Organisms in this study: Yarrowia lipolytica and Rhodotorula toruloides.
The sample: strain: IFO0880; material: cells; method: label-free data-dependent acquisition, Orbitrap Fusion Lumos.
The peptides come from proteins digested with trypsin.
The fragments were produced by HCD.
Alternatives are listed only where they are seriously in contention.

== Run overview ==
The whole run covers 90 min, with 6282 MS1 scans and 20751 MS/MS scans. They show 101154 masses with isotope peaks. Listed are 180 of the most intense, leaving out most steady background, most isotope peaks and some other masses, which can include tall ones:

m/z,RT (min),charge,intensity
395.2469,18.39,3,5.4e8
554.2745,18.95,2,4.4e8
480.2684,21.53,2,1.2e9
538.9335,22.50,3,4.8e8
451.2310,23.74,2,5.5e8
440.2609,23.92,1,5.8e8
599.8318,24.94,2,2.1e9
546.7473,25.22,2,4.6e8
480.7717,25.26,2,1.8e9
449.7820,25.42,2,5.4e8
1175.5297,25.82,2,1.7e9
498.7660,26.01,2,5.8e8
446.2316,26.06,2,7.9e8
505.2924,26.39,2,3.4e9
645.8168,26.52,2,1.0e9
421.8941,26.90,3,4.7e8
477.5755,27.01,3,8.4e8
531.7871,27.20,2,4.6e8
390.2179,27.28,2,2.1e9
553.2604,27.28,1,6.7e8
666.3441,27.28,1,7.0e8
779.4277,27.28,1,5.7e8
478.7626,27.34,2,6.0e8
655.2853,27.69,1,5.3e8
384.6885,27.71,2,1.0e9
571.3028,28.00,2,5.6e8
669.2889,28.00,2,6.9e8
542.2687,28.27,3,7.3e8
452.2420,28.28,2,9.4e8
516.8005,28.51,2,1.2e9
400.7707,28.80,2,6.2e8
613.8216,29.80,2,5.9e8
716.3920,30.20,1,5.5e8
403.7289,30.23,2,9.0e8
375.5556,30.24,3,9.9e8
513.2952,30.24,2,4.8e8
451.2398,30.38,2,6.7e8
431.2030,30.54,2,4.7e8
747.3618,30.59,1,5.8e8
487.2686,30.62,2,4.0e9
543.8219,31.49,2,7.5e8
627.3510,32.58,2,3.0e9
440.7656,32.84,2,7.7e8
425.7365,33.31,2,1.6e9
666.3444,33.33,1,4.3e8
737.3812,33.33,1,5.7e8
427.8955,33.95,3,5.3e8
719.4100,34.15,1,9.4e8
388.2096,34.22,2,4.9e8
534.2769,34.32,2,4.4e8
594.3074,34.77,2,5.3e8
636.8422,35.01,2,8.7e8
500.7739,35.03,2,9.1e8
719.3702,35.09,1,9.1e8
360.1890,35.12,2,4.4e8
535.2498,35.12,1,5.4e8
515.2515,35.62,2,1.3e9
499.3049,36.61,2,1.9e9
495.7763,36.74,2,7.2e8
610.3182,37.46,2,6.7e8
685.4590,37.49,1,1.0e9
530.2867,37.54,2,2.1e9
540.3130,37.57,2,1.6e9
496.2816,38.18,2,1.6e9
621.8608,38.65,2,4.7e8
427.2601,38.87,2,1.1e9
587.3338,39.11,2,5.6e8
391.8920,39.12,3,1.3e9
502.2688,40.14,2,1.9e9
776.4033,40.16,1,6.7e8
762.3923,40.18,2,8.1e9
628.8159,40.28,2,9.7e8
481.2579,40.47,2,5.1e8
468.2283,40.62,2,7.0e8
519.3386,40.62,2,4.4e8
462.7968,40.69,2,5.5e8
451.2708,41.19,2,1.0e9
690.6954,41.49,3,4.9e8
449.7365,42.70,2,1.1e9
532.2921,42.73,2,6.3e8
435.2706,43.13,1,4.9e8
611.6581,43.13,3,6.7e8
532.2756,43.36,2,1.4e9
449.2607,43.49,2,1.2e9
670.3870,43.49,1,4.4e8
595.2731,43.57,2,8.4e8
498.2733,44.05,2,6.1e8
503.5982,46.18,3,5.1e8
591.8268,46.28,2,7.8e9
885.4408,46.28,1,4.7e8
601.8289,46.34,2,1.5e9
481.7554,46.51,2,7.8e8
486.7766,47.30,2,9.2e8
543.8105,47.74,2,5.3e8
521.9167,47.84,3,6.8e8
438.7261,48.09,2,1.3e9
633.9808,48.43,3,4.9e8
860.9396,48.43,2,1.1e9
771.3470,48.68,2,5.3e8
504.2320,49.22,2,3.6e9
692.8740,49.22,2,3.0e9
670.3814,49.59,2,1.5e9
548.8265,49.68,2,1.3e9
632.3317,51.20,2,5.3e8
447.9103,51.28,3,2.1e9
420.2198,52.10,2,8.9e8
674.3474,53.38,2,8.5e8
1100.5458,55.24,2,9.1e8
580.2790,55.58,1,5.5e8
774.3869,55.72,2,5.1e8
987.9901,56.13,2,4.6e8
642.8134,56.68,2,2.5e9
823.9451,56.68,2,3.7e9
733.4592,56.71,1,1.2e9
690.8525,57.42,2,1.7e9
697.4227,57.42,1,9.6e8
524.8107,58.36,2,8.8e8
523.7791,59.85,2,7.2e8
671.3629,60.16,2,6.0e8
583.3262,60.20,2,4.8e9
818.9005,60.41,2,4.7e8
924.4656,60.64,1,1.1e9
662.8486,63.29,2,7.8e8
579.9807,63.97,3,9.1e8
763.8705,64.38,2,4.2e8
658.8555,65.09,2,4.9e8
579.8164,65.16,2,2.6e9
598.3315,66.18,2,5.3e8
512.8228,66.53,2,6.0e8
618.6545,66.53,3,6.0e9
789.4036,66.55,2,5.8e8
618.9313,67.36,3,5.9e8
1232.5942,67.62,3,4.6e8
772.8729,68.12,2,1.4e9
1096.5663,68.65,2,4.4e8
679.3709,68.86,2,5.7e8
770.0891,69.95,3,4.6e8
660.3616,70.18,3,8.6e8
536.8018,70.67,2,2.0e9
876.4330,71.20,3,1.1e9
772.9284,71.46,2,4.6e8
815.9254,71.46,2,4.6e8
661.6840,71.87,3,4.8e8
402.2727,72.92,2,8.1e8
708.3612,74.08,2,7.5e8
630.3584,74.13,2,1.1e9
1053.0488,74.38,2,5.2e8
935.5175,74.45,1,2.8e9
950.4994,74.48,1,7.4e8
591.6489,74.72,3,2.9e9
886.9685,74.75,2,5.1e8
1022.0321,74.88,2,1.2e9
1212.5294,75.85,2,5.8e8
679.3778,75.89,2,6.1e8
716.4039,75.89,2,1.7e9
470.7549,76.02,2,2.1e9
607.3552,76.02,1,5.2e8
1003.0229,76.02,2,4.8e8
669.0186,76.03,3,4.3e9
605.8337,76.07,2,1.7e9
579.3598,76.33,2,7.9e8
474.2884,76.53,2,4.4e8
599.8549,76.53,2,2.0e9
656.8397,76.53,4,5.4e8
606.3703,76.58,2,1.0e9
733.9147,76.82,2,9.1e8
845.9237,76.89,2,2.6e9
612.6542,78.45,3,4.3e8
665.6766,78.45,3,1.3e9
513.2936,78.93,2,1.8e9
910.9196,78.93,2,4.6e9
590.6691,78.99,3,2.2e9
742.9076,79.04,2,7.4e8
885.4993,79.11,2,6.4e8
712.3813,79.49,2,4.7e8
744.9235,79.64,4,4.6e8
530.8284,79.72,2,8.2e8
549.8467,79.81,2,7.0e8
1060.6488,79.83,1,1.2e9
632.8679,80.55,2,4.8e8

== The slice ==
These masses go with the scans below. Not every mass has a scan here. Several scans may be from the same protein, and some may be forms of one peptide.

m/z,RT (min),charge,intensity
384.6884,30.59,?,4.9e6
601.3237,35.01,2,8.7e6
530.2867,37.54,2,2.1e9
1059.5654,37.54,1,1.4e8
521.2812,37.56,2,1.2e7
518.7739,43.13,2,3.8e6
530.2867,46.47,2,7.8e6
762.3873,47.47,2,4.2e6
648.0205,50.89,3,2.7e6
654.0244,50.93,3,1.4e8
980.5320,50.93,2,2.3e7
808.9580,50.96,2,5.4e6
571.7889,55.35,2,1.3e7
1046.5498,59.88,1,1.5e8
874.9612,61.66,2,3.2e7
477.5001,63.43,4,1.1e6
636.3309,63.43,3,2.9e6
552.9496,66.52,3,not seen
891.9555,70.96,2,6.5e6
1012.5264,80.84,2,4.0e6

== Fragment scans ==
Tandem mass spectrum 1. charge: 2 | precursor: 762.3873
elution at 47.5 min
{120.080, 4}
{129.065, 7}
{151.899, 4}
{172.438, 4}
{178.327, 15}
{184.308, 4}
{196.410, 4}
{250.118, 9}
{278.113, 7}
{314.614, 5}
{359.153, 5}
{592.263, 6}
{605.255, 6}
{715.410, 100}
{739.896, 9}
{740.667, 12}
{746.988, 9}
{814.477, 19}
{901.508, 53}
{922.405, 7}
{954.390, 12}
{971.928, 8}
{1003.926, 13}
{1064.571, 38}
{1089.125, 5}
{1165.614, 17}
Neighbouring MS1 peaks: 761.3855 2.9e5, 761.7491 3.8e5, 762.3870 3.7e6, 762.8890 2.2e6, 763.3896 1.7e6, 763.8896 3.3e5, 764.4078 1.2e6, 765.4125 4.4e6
Explained peaks: 715.410 (y7), 901.508 (y9), 1064.571 (y10), 814.477 (y8), 1165.614 (y11), 129.065 (b2), 605.255 (b6-H2O), 359.153 (b4)
ID: GAETTYSVPTGAITR, probability 0.90

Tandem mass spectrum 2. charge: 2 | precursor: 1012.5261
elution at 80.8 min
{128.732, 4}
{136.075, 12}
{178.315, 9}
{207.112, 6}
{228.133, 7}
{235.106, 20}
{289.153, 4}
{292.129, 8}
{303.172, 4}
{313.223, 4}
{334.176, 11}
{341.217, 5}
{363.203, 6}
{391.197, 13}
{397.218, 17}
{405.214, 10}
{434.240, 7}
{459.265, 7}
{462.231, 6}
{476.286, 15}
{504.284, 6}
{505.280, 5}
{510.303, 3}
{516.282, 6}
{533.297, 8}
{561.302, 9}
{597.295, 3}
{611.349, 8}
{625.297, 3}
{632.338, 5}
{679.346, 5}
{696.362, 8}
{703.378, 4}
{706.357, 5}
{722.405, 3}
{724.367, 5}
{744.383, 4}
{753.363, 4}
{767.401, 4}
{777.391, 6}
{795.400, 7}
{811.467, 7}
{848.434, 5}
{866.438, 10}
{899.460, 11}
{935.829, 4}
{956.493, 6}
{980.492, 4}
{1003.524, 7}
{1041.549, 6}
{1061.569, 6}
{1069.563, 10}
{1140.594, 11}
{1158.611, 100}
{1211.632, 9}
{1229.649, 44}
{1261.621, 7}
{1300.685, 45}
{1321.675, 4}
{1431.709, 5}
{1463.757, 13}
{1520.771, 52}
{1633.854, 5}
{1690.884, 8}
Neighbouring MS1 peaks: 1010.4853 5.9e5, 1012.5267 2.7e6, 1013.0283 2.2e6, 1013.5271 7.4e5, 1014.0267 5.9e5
Explained peaks: 1158.611 (y11), 1520.771 (y15), 1300.685 (y13), 1229.649 (y12), 235.106 (b2), 397.218 (y4), 476.286 (a5), 1463.757 (y14), 391.197 (b4), 136.075 (imm Y), 334.176 (b3), 1140.594 (y11-H2O), 405.214 (LGYA internal), 866.438 (b9), 1211.632 (y12-H2O), 561.302 (b6), 1690.884 (y17), 611.349 (y6), 292.129 (GYA internal), 795.400 (b8), 811.467 (y8), 1003.524 (precursor-H2O++), 228.133 (AVG internal), 1061.569 (y10), 777.391 (b8-H2O), 207.112 (a2), 363.203 (a4), 504.284 (b5), 1633.854 (y16), 848.434 (b9-H2O), 706.357 (b7-H2O), 341.217 (AVGL internal), 724.367 (b7), 510.303 (y5)
ID: YAVGLGYAAPSYTVTLHGLA, probability 0.99

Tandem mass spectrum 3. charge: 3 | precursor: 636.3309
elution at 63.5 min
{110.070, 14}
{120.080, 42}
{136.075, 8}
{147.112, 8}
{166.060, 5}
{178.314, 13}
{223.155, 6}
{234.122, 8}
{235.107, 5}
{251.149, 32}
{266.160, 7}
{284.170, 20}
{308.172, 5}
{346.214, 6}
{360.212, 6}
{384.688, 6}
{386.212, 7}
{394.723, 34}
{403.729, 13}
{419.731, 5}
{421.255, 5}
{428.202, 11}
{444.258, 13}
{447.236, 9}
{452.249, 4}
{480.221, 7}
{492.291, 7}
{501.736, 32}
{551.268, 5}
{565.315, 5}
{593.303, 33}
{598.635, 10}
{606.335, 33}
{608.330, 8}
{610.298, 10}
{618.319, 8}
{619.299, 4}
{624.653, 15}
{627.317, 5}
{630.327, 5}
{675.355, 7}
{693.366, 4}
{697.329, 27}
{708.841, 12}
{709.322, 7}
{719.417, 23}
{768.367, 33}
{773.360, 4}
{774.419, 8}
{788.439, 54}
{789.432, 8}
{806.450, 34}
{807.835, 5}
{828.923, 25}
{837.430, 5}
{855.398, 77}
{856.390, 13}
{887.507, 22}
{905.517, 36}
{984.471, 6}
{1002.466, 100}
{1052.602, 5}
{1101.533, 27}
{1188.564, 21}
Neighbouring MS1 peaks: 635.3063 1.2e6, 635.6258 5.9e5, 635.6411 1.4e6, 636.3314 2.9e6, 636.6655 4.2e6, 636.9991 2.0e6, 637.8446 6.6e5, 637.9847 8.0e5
Explained peaks: 1002.466 (y8), 855.398 (y7), 788.439 (b8-H2O), 120.080 (imm F), 905.517 (b9), 806.450 (b8), 394.723 (b8-H2O++), 768.367 (y6), 606.335 (b6), 251.149 (b2), 501.736 (y8++), 1101.533 (y9), 697.329 (y5), 828.923 (y15++), 719.417 (b7), 887.507 (b9-H2O), 1188.564 (y10), 284.170 (y2), 110.070 (imm H), 444.258 (b9-H2O++), 403.729 (b8++), 428.202 (y7++), 610.298 (y4), 598.635 (y16+++), 447.236 (y3), 147.112 (y1), 136.075 (imm Y), 266.160 (y2-H2O), 492.291 (b5), 360.212 (b7++), 384.688 (y6++), 223.155 (a2), 630.327 (precursor-H2O+++), 551.268 (y9++), 308.172 (b3), 421.255 (b4), 235.107 (FS internal)
ID: LHGLANLSVFSASYYHK, probability 0.99

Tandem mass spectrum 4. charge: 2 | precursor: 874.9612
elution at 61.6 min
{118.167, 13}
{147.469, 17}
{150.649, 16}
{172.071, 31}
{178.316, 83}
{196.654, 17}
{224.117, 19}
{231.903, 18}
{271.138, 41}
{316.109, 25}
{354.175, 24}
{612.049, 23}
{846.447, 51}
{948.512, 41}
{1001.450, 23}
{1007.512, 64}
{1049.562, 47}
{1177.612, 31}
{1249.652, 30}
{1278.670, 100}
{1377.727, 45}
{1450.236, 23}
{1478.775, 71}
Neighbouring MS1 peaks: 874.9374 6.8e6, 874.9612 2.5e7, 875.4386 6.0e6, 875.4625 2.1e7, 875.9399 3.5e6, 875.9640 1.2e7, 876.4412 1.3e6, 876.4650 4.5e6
Explained peaks: 1278.670 (y11), 1478.775 (y13), 1049.562 (y9), 1377.727 (y12), 948.512 (y8), 271.138 (b3), 172.071 (b2), 1177.612 (y10), 354.175 (b4-H2O)
ID: NGVTVTQTWTTSNVLK, probability 0.90

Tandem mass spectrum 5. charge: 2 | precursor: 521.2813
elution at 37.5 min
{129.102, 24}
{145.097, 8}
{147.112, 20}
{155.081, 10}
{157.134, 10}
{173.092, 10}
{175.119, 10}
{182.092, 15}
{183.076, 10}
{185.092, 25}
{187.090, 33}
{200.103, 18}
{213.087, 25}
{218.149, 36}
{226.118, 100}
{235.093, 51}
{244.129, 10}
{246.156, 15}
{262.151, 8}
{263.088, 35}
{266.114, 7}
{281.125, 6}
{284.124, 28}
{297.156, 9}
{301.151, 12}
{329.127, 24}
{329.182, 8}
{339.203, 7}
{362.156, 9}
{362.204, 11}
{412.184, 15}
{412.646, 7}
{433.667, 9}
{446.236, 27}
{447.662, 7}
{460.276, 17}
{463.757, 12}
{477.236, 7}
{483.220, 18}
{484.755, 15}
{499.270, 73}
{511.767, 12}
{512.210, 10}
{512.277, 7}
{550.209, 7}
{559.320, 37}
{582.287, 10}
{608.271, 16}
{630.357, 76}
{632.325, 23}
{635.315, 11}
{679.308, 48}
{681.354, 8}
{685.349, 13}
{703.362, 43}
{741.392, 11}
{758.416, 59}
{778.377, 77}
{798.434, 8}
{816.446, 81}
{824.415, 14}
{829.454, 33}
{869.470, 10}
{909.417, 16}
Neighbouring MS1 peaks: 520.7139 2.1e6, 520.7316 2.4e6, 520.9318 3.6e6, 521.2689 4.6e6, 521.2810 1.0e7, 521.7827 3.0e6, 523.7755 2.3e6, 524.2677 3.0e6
Explained peaks: 226.118 (b3), 816.446 (y8), 703.362 (y7), 218.149 (y2), 129.102 (y1-H2O), 632.325 (y6), 147.112 (y1), 460.276 (y4), 824.415 (b9), 685.349 (y7-H2O), 869.470 (y9-H2O), 155.081 (b2), 582.287 (b7), 329.182 (y3-H2O), 798.434 (y8-H2O), 512.277 (precursor-H2O++), 339.203 (b4)
ID: T(-18.01)AAIAGDLEAK, probability 0.50

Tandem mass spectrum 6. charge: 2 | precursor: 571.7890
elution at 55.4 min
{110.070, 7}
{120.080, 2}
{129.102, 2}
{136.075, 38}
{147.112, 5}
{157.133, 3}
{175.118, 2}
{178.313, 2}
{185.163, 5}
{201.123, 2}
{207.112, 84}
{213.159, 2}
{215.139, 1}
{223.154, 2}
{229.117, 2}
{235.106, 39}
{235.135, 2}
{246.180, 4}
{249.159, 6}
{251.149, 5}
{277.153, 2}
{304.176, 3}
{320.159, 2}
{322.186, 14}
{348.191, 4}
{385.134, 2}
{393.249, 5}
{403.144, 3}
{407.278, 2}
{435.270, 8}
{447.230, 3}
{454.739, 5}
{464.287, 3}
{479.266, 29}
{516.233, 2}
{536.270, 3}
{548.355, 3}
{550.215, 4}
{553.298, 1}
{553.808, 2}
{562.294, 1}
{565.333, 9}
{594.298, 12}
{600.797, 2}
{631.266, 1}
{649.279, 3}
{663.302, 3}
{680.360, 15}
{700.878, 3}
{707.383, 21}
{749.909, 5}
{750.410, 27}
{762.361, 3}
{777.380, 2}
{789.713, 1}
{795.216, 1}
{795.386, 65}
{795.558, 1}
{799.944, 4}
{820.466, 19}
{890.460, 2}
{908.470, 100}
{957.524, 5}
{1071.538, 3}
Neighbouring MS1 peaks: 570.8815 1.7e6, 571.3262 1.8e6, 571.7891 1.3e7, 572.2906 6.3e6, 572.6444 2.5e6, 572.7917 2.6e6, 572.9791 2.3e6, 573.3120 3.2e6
Explained peaks: 908.470 (y8), 207.112 (a2), 795.386 (y7), 235.106 (b2), 136.075 (imm Y), 680.360 (y6), 565.333 (y5), 249.159 (YL-CO internal), 454.739 (y8++), 393.249 (y3), 147.112 (y1), 348.191 (b3), 246.180 (y2), 1071.538 (y9), 403.144 (DN(+0.98)TA internal), 464.287 (y4), 536.270 (y9++), 277.153 (YL internal), 777.380 (y7-H2O), 229.117 (LD internal), 890.460 (y8-H2O), 201.123 (LD-CO internal), 129.102 (y1-H2O), 120.080 (imm F), 320.159 (TAF internal)
ID: AYLDN(+0.98)TAFVK, probability 0.99

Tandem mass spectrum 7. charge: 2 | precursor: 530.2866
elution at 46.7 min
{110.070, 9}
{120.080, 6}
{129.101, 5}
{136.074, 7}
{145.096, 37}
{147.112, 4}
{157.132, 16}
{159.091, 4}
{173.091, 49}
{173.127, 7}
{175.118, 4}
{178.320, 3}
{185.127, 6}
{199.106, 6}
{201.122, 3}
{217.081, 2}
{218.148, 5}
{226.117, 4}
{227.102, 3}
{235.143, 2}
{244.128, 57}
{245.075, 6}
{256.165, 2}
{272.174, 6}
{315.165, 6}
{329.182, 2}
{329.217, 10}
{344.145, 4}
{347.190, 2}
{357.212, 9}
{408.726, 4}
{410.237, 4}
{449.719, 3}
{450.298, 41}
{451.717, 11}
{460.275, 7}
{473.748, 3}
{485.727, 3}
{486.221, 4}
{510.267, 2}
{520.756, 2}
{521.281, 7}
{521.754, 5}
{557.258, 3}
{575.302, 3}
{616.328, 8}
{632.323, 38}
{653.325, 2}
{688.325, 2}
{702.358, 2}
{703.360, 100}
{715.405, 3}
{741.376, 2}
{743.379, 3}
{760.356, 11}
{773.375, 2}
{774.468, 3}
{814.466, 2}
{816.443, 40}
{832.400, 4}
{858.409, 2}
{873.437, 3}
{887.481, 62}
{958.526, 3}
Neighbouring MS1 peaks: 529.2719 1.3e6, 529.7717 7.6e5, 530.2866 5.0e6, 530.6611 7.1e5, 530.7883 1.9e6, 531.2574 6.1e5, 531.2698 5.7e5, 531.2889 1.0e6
Explained peaks: 703.360 (y7), 887.481 (y9), 244.128 (b3), 173.091 (b2), 816.443 (y8), 632.323 (y6), 145.096 (a2), 157.132 (AI-CO internal), 329.217 (a4), 357.212 (b4), 521.281 (precursor-H2O++), 460.275 (y4), 185.127 (AI internal), 218.148 (y2), 129.101 (y1-H2O), 147.112 (y1), 226.117 (b3-H2O), 410.237 (b5-H2O), 408.726 (y8++), 201.122 (y2-NH3), 575.302 (y5), 958.526 (y10), 256.165 (AAI internal), 329.182 (y3-H2O), 347.190 (y3)
ID: TAAIAGDLEAK, probability 0.99

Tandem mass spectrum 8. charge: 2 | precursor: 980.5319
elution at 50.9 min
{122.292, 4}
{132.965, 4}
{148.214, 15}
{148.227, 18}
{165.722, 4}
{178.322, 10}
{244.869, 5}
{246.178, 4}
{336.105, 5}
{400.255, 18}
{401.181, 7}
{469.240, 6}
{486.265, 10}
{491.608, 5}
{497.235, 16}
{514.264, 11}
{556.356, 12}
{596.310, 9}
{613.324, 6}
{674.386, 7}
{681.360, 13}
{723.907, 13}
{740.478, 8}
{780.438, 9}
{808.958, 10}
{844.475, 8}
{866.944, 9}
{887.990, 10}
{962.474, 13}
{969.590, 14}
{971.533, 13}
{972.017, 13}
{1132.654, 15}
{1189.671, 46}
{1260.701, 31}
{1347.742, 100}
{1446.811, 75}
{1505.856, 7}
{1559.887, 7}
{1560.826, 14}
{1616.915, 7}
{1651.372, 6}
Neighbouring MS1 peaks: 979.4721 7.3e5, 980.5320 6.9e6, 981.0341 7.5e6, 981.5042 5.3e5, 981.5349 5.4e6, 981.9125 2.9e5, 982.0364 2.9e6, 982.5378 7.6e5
Explained peaks: 1347.742 (y13), 1446.811 (y14), 1189.671 (y11), 1260.701 (y12), 400.255 (y4), 497.235 (b6-NH3), 1132.654 (y10), 1560.826 (b16), 969.590 (y9), 972.017 (precursor-NH3++), 971.533 (precursor-H2O++), 723.907 (y14++), 556.356 (y5), 514.264 (b6), 887.990 (y18++), 808.958 (y16++), 486.265 (a6), 596.310 (b7-NH3), 780.438 (y15++), 844.475 (y17++), 740.478 (y7), 401.181 (b5), 1616.915 (y16), 1559.887 (y15), 674.386 (y13++), 613.324 (b7), 246.178 (y2)
ID: ANSAGIVSAGYTQALRPGVK, probability 0.99

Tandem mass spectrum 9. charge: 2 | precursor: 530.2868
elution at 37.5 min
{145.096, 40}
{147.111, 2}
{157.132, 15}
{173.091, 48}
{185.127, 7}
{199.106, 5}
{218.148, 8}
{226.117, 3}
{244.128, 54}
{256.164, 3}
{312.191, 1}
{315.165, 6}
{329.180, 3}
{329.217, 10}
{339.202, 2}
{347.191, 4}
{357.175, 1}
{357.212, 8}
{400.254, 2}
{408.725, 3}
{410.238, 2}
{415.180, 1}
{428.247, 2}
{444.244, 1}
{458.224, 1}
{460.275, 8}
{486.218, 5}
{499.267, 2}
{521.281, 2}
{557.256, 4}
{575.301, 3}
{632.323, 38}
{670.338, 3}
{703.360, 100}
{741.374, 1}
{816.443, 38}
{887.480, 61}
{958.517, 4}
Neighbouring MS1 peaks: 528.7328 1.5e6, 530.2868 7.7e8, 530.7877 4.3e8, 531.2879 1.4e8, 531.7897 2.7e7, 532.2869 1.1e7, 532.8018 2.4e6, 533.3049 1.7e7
The same precursor as scan 7, but 9 min earlier. Shared peaks include that scan's y4, y5, y6, y7, y8, y8++, y9 and y10.
Explained peaks: 703.360 (y7), 887.480 (y9), 244.128 (b3), 173.091 (b2), 145.096 (a2), 632.323 (y6), 816.443 (y8), 157.132 (AI-CO internal), 329.217 (a4), 357.212 (b4), 218.148 (y2), 460.275 (y4), 185.127 (AI internal), 958.517 (y10), 347.191 (y3), 226.117 (b3-H2O), 575.301 (y5), 408.725 (y8++), 256.164 (AAI internal), 329.180 (y3-H2O), 410.238 (b5-H2O), 428.247 (b5), 339.202 (b4-H2O), 521.281 (precursor-H2O++), 147.111 (y1), 400.254 (a5), 357.175 (IAGD internal), 444.244 (y9++), 415.180 (GDLE internal)
ID: TAAIAGDLEAK, probability 0.99

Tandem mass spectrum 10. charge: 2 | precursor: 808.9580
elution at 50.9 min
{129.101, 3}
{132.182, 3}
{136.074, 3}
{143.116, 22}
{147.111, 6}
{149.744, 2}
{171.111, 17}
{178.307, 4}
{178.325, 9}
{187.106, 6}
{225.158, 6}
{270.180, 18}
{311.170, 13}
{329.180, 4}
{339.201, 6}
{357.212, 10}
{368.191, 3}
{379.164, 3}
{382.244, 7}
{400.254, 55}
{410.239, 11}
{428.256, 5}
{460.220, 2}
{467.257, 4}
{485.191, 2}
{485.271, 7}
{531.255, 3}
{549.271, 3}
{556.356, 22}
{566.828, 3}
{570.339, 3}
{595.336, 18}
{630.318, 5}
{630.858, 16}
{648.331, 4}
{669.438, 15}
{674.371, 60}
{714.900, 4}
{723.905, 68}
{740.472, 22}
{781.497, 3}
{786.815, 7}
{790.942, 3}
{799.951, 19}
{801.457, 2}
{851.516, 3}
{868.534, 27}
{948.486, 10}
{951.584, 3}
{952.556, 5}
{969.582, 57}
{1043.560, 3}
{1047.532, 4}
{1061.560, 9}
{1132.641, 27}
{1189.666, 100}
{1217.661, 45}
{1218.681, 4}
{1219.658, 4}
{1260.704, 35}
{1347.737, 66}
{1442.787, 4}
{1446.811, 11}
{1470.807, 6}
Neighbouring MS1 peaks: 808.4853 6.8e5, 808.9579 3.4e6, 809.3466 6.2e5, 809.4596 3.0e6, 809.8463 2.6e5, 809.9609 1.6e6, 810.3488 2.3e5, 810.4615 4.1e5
Against scan 8, the neutral mass is about 343.15 Da lighter. The two peak together, so the shorter may have broken off the longer in the ion source. The peaks in common include that scan's y9, y10, y11, y12, y13, y13++, y14 and y14++. Moved by the same mass: scan 8's b6 to 171.111 (b2 here), b7 to 270.180 (b3 here), b16 to 1217.661 (b12 here).
Explained peaks: 1189.666 (y11), 723.905 (y14++), 1347.737 (y13), 674.371 (y13++), 969.582 (y9), 400.254 (y4), 1217.661 (b12), 1260.704 (y12), 868.534 (y8), 1132.641 (y10), 740.472 (y7), 556.356 (y5), 143.116 (a2), 799.951 (precursor-H2O++), 595.336 (y11++), 270.180 (b3), 171.111 (b2), 630.858 (y12++), 669.438 (y6), 410.239 (b5-H2O), 1446.811 (y14), 948.486 (b10), 357.212 (b4), 1061.560 (b11), 485.271 (b6), 382.244 (y4-H2O), 339.201 (b4-H2O), 147.111 (y1), 187.106 (VS internal), 1470.807 (b15), 630.318 (b7-H2O), 952.556 (y9-NH3), 428.256 (b5), 648.331 (b7), 714.900 (y14-H2O++), 467.257 (b6-H2O), 129.101 (y1-H2O), 1043.560 (b11-H2O), 136.074 (imm Y), 566.828 (y10++), 951.584 (y9-H2O), 851.516 (y8-NH3)
ID: GIVSAGYTQALRPGVK, probability 0.99

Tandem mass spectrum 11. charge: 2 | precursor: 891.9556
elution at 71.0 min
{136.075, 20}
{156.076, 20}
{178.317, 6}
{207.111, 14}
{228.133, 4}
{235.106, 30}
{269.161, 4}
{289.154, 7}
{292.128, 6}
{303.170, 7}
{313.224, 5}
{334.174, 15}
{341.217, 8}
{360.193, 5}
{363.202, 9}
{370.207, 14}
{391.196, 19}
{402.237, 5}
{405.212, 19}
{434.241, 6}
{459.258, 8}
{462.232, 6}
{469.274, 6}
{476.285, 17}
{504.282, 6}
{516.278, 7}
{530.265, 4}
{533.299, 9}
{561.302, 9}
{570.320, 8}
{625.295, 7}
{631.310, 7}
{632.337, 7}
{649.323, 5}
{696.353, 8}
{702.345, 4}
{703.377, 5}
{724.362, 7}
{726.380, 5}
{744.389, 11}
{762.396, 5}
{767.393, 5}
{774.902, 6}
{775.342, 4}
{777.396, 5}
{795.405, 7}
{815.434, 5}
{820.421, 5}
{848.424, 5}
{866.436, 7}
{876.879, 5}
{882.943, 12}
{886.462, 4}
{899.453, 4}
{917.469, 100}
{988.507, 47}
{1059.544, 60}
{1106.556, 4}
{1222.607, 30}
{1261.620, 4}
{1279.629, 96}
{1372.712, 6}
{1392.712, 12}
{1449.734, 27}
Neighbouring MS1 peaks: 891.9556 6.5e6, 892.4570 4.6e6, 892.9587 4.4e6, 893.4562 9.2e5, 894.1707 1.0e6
Against scan 2, the neutral mass is about 241.14 Da lighter. Shared peaks include that scan's b2, b3, b4, b5, b6, b7, b8 and b9. Moved by the same mass: that scan's y4 to 156.076 (y1 here), y5 to 269.161 (y2 here), y6 to 370.207 (y3 here), y8 to 570.320 (y5 here), y10 to 820.421 (y7 here).
Explained peaks: 917.469 (y8), 1279.629 (y12), 1059.544 (y10), 988.507 (y9), 235.106 (b2), 1222.607 (y11), 1449.734 (y14), 136.075 (imm Y), 156.076 (y1), 405.212 (LGYA internal), 391.196 (b4), 476.285 (a5), 334.174 (b3), 370.207 (y3), 207.111 (a2), 882.943 (precursor-H2O++), 1392.712 (y13), 363.202 (a4), 561.302 (b6), 570.320 (y5), 341.217 (AVGL internal), 631.310 (y12-H2O++), 795.405 (b8), 866.436 (b9), 724.362 (b7), 504.282 (b5), 292.128 (GYA internal), 469.274 (y4), 774.902 (y15++), 848.424 (b9-H2O), 820.421 (y7), 777.396 (b8-H2O), 228.133 (AVG internal), 269.161 (y2), 899.453 (y8-H2O), 1261.620 (y12-H2O)
ID: YAVGLGYAAPSYTVTLH, probability 0.99

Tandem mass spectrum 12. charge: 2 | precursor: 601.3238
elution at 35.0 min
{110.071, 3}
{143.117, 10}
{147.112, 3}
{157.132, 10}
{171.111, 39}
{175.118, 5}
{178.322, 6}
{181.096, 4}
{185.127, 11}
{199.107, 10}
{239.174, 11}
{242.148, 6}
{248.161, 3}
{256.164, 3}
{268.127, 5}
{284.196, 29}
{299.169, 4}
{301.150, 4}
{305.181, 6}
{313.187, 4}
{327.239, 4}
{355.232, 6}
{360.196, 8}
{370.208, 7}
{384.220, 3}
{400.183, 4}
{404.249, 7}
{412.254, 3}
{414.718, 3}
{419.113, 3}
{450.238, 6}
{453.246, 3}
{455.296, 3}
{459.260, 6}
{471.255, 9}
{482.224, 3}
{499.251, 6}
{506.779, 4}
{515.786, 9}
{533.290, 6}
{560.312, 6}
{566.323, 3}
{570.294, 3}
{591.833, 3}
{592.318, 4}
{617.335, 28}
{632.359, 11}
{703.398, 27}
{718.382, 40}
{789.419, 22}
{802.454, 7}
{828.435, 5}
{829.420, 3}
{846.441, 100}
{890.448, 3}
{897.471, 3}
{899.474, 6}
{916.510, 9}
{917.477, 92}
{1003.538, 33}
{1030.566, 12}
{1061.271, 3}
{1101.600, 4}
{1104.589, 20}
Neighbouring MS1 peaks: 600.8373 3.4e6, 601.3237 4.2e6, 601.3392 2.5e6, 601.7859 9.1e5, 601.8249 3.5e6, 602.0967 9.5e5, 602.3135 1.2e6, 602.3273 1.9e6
Explained peaks: 171.111 (a2), 1003.538 (y10), 703.398 (y7), 1104.589 (y11), 632.359 (y6), 199.107 (b2), 471.255 (a5), 916.510 (y9), 802.454 (y8), 404.249 (y4), 899.474 (y9-NH3), 533.290 (y5), 450.238 (y9-NH3++), 499.251 (b5), 305.181 (y3), 268.127 (b3-H2O), 400.183 (b4), 592.318 (precursor-H2O++), 301.150 (SNV internal), 181.096 (b2-H2O), 147.112 (y1), 570.294 (b6), 248.161 (y2), 897.471 (b9), 482.224 (b5-NH3)
ID: PTSNVAVEVGTK, probability 0.99

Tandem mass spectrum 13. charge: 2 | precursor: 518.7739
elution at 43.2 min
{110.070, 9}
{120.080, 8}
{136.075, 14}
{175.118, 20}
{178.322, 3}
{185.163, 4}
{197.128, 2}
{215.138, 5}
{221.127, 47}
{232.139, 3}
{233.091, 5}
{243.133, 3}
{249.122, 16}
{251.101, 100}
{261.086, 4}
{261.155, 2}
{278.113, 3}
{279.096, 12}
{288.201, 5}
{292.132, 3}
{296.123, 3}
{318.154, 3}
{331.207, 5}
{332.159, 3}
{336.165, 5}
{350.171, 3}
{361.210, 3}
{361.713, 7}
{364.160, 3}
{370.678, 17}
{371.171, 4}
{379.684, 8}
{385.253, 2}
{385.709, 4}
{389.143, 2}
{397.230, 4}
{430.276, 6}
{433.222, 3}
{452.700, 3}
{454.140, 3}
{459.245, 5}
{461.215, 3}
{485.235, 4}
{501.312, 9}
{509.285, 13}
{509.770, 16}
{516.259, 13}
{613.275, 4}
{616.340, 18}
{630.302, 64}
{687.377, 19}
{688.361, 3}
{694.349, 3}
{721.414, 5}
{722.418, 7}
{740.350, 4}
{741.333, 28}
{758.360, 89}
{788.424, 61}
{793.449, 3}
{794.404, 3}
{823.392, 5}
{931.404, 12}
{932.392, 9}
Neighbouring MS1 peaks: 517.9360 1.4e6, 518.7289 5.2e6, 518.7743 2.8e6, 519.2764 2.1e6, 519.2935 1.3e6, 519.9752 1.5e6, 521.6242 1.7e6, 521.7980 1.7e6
Explained peaks: 788.424 (y8), 221.127 (a2), 175.118 (y1), 687.377 (y7), 616.340 (y6), 509.770 (precursor-H2O++), 249.122 (b2), 501.312 (y5), 120.080 (imm F), 430.276 (y4), 459.245 (y9-H2O++), 331.207 (y3), 385.709 (y8-H2O++), 350.171 (b3), 232.139 (y2), 332.159 (b3-H2O)
ID: TFTADAVVGR, probability 0.99

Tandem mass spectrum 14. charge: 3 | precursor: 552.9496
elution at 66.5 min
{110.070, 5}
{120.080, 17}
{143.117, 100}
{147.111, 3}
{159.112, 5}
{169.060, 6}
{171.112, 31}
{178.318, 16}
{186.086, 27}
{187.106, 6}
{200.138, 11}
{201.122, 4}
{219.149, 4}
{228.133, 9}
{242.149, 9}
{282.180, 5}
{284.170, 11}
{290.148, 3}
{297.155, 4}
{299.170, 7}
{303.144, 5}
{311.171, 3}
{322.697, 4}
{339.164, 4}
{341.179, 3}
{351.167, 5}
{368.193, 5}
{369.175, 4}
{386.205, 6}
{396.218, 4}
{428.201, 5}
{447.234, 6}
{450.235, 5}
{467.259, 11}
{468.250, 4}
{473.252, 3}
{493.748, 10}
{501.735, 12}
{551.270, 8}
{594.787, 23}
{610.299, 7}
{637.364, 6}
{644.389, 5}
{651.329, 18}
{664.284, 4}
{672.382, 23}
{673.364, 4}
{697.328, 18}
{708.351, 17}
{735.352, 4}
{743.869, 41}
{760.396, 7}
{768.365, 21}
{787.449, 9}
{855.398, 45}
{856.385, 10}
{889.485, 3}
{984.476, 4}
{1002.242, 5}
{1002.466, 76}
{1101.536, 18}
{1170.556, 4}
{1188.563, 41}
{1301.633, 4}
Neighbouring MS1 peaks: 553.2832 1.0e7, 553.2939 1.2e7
Relative to scan 3, this peptide measures about 250.14 Da lighter. The peaks in common include scan 3's y6, y7, y7++, y8, y8++, y9, y9++ and y10. Shifted by that mass: scan 3's b4 to 171.112 (b2 here), b5 to 242.149 (b3 here).
Explained peaks: 143.117 (a2), 1002.466 (y8), 855.398 (y7), 1188.563 (y10), 743.869 (y13++), 171.112 (b2), 186.086 (AN internal), 594.787 (y10++), 768.365 (y6), 697.328 (y5), 651.329 (y11++), 1101.536 (y9), 120.080 (imm F), 708.351 (y12++), 501.735 (y8++), 200.138 (NL-CO internal), 284.170 (y2), 242.149 (b3), 228.133 (NL internal), 551.270 (y9++), 610.299 (y4), 299.170 (LAN internal), 447.234 (y3), 637.364 (b7-H2O), 386.205 (ANLS internal), 187.106 (SV internal), 159.112 (SV-CO internal), 428.201 (y7++), 110.070 (imm H), 735.352 (y13-NH3++), 201.122 (LS internal), 339.164 (b4-NH3), 1170.556 (y10-H2O), 889.485 (b9), 147.111 (y1)
ID: GLANLSVFSASYYHK, probability 0.99

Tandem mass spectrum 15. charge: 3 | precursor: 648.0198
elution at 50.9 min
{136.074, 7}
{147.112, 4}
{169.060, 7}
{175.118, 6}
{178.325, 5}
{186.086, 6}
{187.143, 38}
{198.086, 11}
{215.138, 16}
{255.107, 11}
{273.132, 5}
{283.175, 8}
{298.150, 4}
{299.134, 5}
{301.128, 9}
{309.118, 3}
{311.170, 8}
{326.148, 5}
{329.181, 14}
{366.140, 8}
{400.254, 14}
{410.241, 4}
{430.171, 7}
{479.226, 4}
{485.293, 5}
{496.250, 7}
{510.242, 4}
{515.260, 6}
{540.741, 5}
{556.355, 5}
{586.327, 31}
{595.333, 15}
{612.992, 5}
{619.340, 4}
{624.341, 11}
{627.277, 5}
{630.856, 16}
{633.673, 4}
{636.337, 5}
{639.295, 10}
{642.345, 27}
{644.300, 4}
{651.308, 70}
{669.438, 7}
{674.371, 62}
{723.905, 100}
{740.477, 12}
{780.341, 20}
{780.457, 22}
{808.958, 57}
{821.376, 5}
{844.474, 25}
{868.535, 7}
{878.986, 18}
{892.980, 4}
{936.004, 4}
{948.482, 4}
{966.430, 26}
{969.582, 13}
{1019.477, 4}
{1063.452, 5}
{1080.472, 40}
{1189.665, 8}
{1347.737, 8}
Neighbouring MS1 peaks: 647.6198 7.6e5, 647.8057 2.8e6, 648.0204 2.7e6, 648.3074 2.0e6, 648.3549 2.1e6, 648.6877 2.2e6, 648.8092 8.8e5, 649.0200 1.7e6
Compared with scan 8, the neutral mass is about 18.01 Da lighter. Recurring here: scan 8's y7, y9, y11, y13, y13++, y14++, y16++ and y17++. Moved by the same mass, divided by the ion's charge: that scan's b6 to 496.250, y18++ to 878.986.
Explained peaks: 723.905 (y14++), 674.371 (y13++), 808.958 (y16++), 586.327 (y11-H2O++), 642.345 (precursor-NH3+++), 844.474 (y17++), 878.986 (y18++), 630.856 (y12++), 595.333 (y11++), 400.254 (y4), 969.582 (y9), 740.477 (y7), 255.107 (b3), 198.086 (S(-18.01)AG internal), 624.341 (y19+++), 1189.665 (y11), 311.170 (S(-18.01)AGI internal), 1347.737 (y13), 366.140 (b5-NH3), 136.074 (imm Y), 868.535 (y8), 169.060 (b2-NH3), 669.438 (y6), 496.250 (b6), 186.086 (b2), 556.355 (y5), 485.293 (y9++), 326.148 (b4), 936.004 (y19++), 479.226 (b6-NH3), 147.112 (y1), 298.150 (a4), 309.118 (b4-NH3)
ID: ANS(-18.01)AGIVSAGYTQALRPGVK, probability 0.90

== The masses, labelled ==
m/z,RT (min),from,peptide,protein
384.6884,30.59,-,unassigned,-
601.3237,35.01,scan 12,PTSNVAVEVGTK,BY PROTMAP: gi|472585755|gb|EMS23306.1| voltage-dependent ion-selective channel [Rhodosporidium toruloides NP11] gi|647400558|emb|CDR46128.1| RHTO0S12e00760g1_1 [Rhodosporidium toruloides] (A0A0K3CMF3)
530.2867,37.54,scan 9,TAAIAGDLEAK,BY PROTMAP: gi|472585755|gb|EMS23306.1| voltage-dependent ion-selective channel [Rhodosporidium toruloides NP11] gi|647400558|emb|CDR46128.1| RHTO0S12e00760g1_1 [Rhodosporidium toruloides] (A0A0K3CMF3)
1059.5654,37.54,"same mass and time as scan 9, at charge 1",TAAIAGDLEAK,BY PROTMAP: gi|472585755|gb|EMS23306.1| voltage-dependent ion-selective channel [Rhodosporidium toruloides NP11] gi|647400558|emb|CDR46128.1| RHTO0S12e00760g1_1 [Rhodosporidium toruloides] (A0A0K3CMF3)
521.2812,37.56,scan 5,T(-18.01)AAIAGDLEAK (only a guess),"BY PROTMAP: gi|472585755|gb|EMS23306.1| voltage-dependent ion-selective channel [Rhodosporidium toruloides NP11] gi|647400558|emb|CDR46128.1| RHTO0S12e00760g1_1 [Rhodosporidium toruloides] (A0A0K3CMF3), if the peptide is right"
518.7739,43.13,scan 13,TFTADAVVGR,BY PROTMAP: gi|472585755|gb|EMS23306.1| voltage-dependent ion-selective channel [Rhodosporidium toruloides NP11] gi|647400558|emb|CDR46128.1| RHTO0S12e00760g1_1 [Rhodosporidium toruloides] (A0A0K3CMF3)
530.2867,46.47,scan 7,TAAIAGDLEAK,BY PROTMAP: gi|472585755|gb|EMS23306.1| voltage-dependent ion-selective channel [Rhodosporidium toruloides NP11] gi|647400558|emb|CDR46128.1| RHTO0S12e00760g1_1 [Rhodosporidium toruloides] (A0A0K3CMF3)
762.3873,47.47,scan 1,GAETTYSVPTGAITR,BY PROTMAP: gi|472585755|gb|EMS23306.1| voltage-dependent ion-selective channel [Rhodosporidium toruloides NP11] gi|647400558|emb|CDR46128.1| RHTO0S12e00760g1_1 [Rhodosporidium toruloides] (A0A0K3CMF3)
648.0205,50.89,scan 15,ANS(-18.01)AGIVSAGYTQALRPGVK,BY PROTMAP: gi|472585755|gb|EMS23306.1| voltage-dependent ion-selective channel [Rhodosporidium toruloides NP11] gi|647400558|emb|CDR46128.1| RHTO0S12e00760g1_1 [Rhodosporidium toruloides] (A0A0K3CMF3)
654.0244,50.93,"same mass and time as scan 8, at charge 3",ANSAGIVSAGYTQALRPGVK,BY PROTMAP: gi|472585755|gb|EMS23306.1| voltage-dependent ion-selective channel [Rhodosporidium toruloides NP11] gi|647400558|emb|CDR46128.1| RHTO0S12e00760g1_1 [Rhodosporidium toruloides] (A0A0K3CMF3)
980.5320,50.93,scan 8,ANSAGIVSAGYTQALRPGVK,BY PROTMAP: gi|472585755|gb|EMS23306.1| voltage-dependent ion-selective channel [Rhodosporidium toruloides NP11] gi|647400558|emb|CDR46128.1| RHTO0S12e00760g1_1 [Rhodosporidium toruloides] (A0A0K3CMF3)
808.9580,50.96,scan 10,GIVSAGYTQALRPGVK,BY PROTMAP: gi|472585755|gb|EMS23306.1| voltage-dependent ion-selective channel [Rhodosporidium toruloides NP11] gi|647400558|emb|CDR46128.1| RHTO0S12e00760g1_1 [Rhodosporidium toruloides] (A0A0K3CMF3)
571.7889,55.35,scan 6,AYLDN(+0.98)TAFVK,BY PROTMAP: gi|472585755|gb|EMS23306.1| voltage-dependent ion-selective channel [Rhodosporidium toruloides NP11] gi|647400558|emb|CDR46128.1| RHTO0S12e00760g1_1 [Rhodosporidium toruloides] (A0A0K3CMF3)
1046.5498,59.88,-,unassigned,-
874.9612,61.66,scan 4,NGVTVTQTWTTSNVLK,BY PROTMAP: gi|472585755|gb|EMS23306.1| voltage-dependent ion-selective channel [Rhodosporidium toruloides NP11] gi|647400558|emb|CDR46128.1| RHTO0S12e00760g1_1 [Rhodosporidium toruloides] (A0A0K3CMF3)
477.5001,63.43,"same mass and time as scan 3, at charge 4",LHGLANLSVFSASYYHK,BY PROTMAP: gi|472585755|gb|EMS23306.1| voltage-dependent ion-selective channel [Rhodosporidium toruloides NP11] gi|647400558|emb|CDR46128.1| RHTO0S12e00760g1_1 [Rhodosporidium toruloides] (A0A0K3CMF3)
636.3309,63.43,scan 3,LHGLANLSVFSASYYHK,BY PROTMAP: gi|472585755|gb|EMS23306.1| voltage-dependent ion-selective channel [Rhodosporidium toruloides NP11] gi|647400558|emb|CDR46128.1| RHTO0S12e00760g1_1 [Rhodosporidium toruloides] (A0A0K3CMF3)
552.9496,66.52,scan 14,GLANLSVFSASYYHK,BY PROTMAP: gi|472585755|gb|EMS23306.1| voltage-dependent ion-selective channel [Rhodosporidium toruloides NP11] gi|647400558|emb|CDR46128.1| RHTO0S12e00760g1_1 [Rhodosporidium toruloides] (A0A0K3CMF3)
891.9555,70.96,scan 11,YAVGLGYAAPSYTVTLH,BY PROTMAP: gi|472585755|gb|EMS23306.1| voltage-dependent ion-selective channel [Rhodosporidium toruloides NP11] gi|647400558|emb|CDR46128.1| RHTO0S12e00760g1_1 [Rhodosporidium toruloides] (A0A0K3CMF3)
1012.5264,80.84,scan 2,YAVGLGYAAPSYTVTLHGLA,BY PROTMAP: gi|472585755|gb|EMS23306.1| voltage-dependent ion-selective channel [Rhodosporidium toruloides NP11] gi|647400558|emb|CDR46128.1| RHTO0S12e00760g1_1 [Rhodosporidium toruloides] (A0A0K3CMF3)

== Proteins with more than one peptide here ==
- Scans 1, 2, 3, 4, 6, 7, 8, 9, 10, 11, 12, 13, 14 and 15: 12 peptides of BY PROTMAP: gi|472585755|gb|EMS23306.1| voltage-dependent ion-selective channel [Rhodosporidium toruloides NP11] gi|647400558|emb|CDR46128.1| RHTO0S12e00760g1_1 [Rhodosporidium toruloides] (FGENESH: predicted gene_14.240, A0A0K3CMF3). These scans cover residues 58-68, 74-89, 143-152, 158-204, 222-243 and 246-265 of its 292 residues. Scan 5 may belong here too.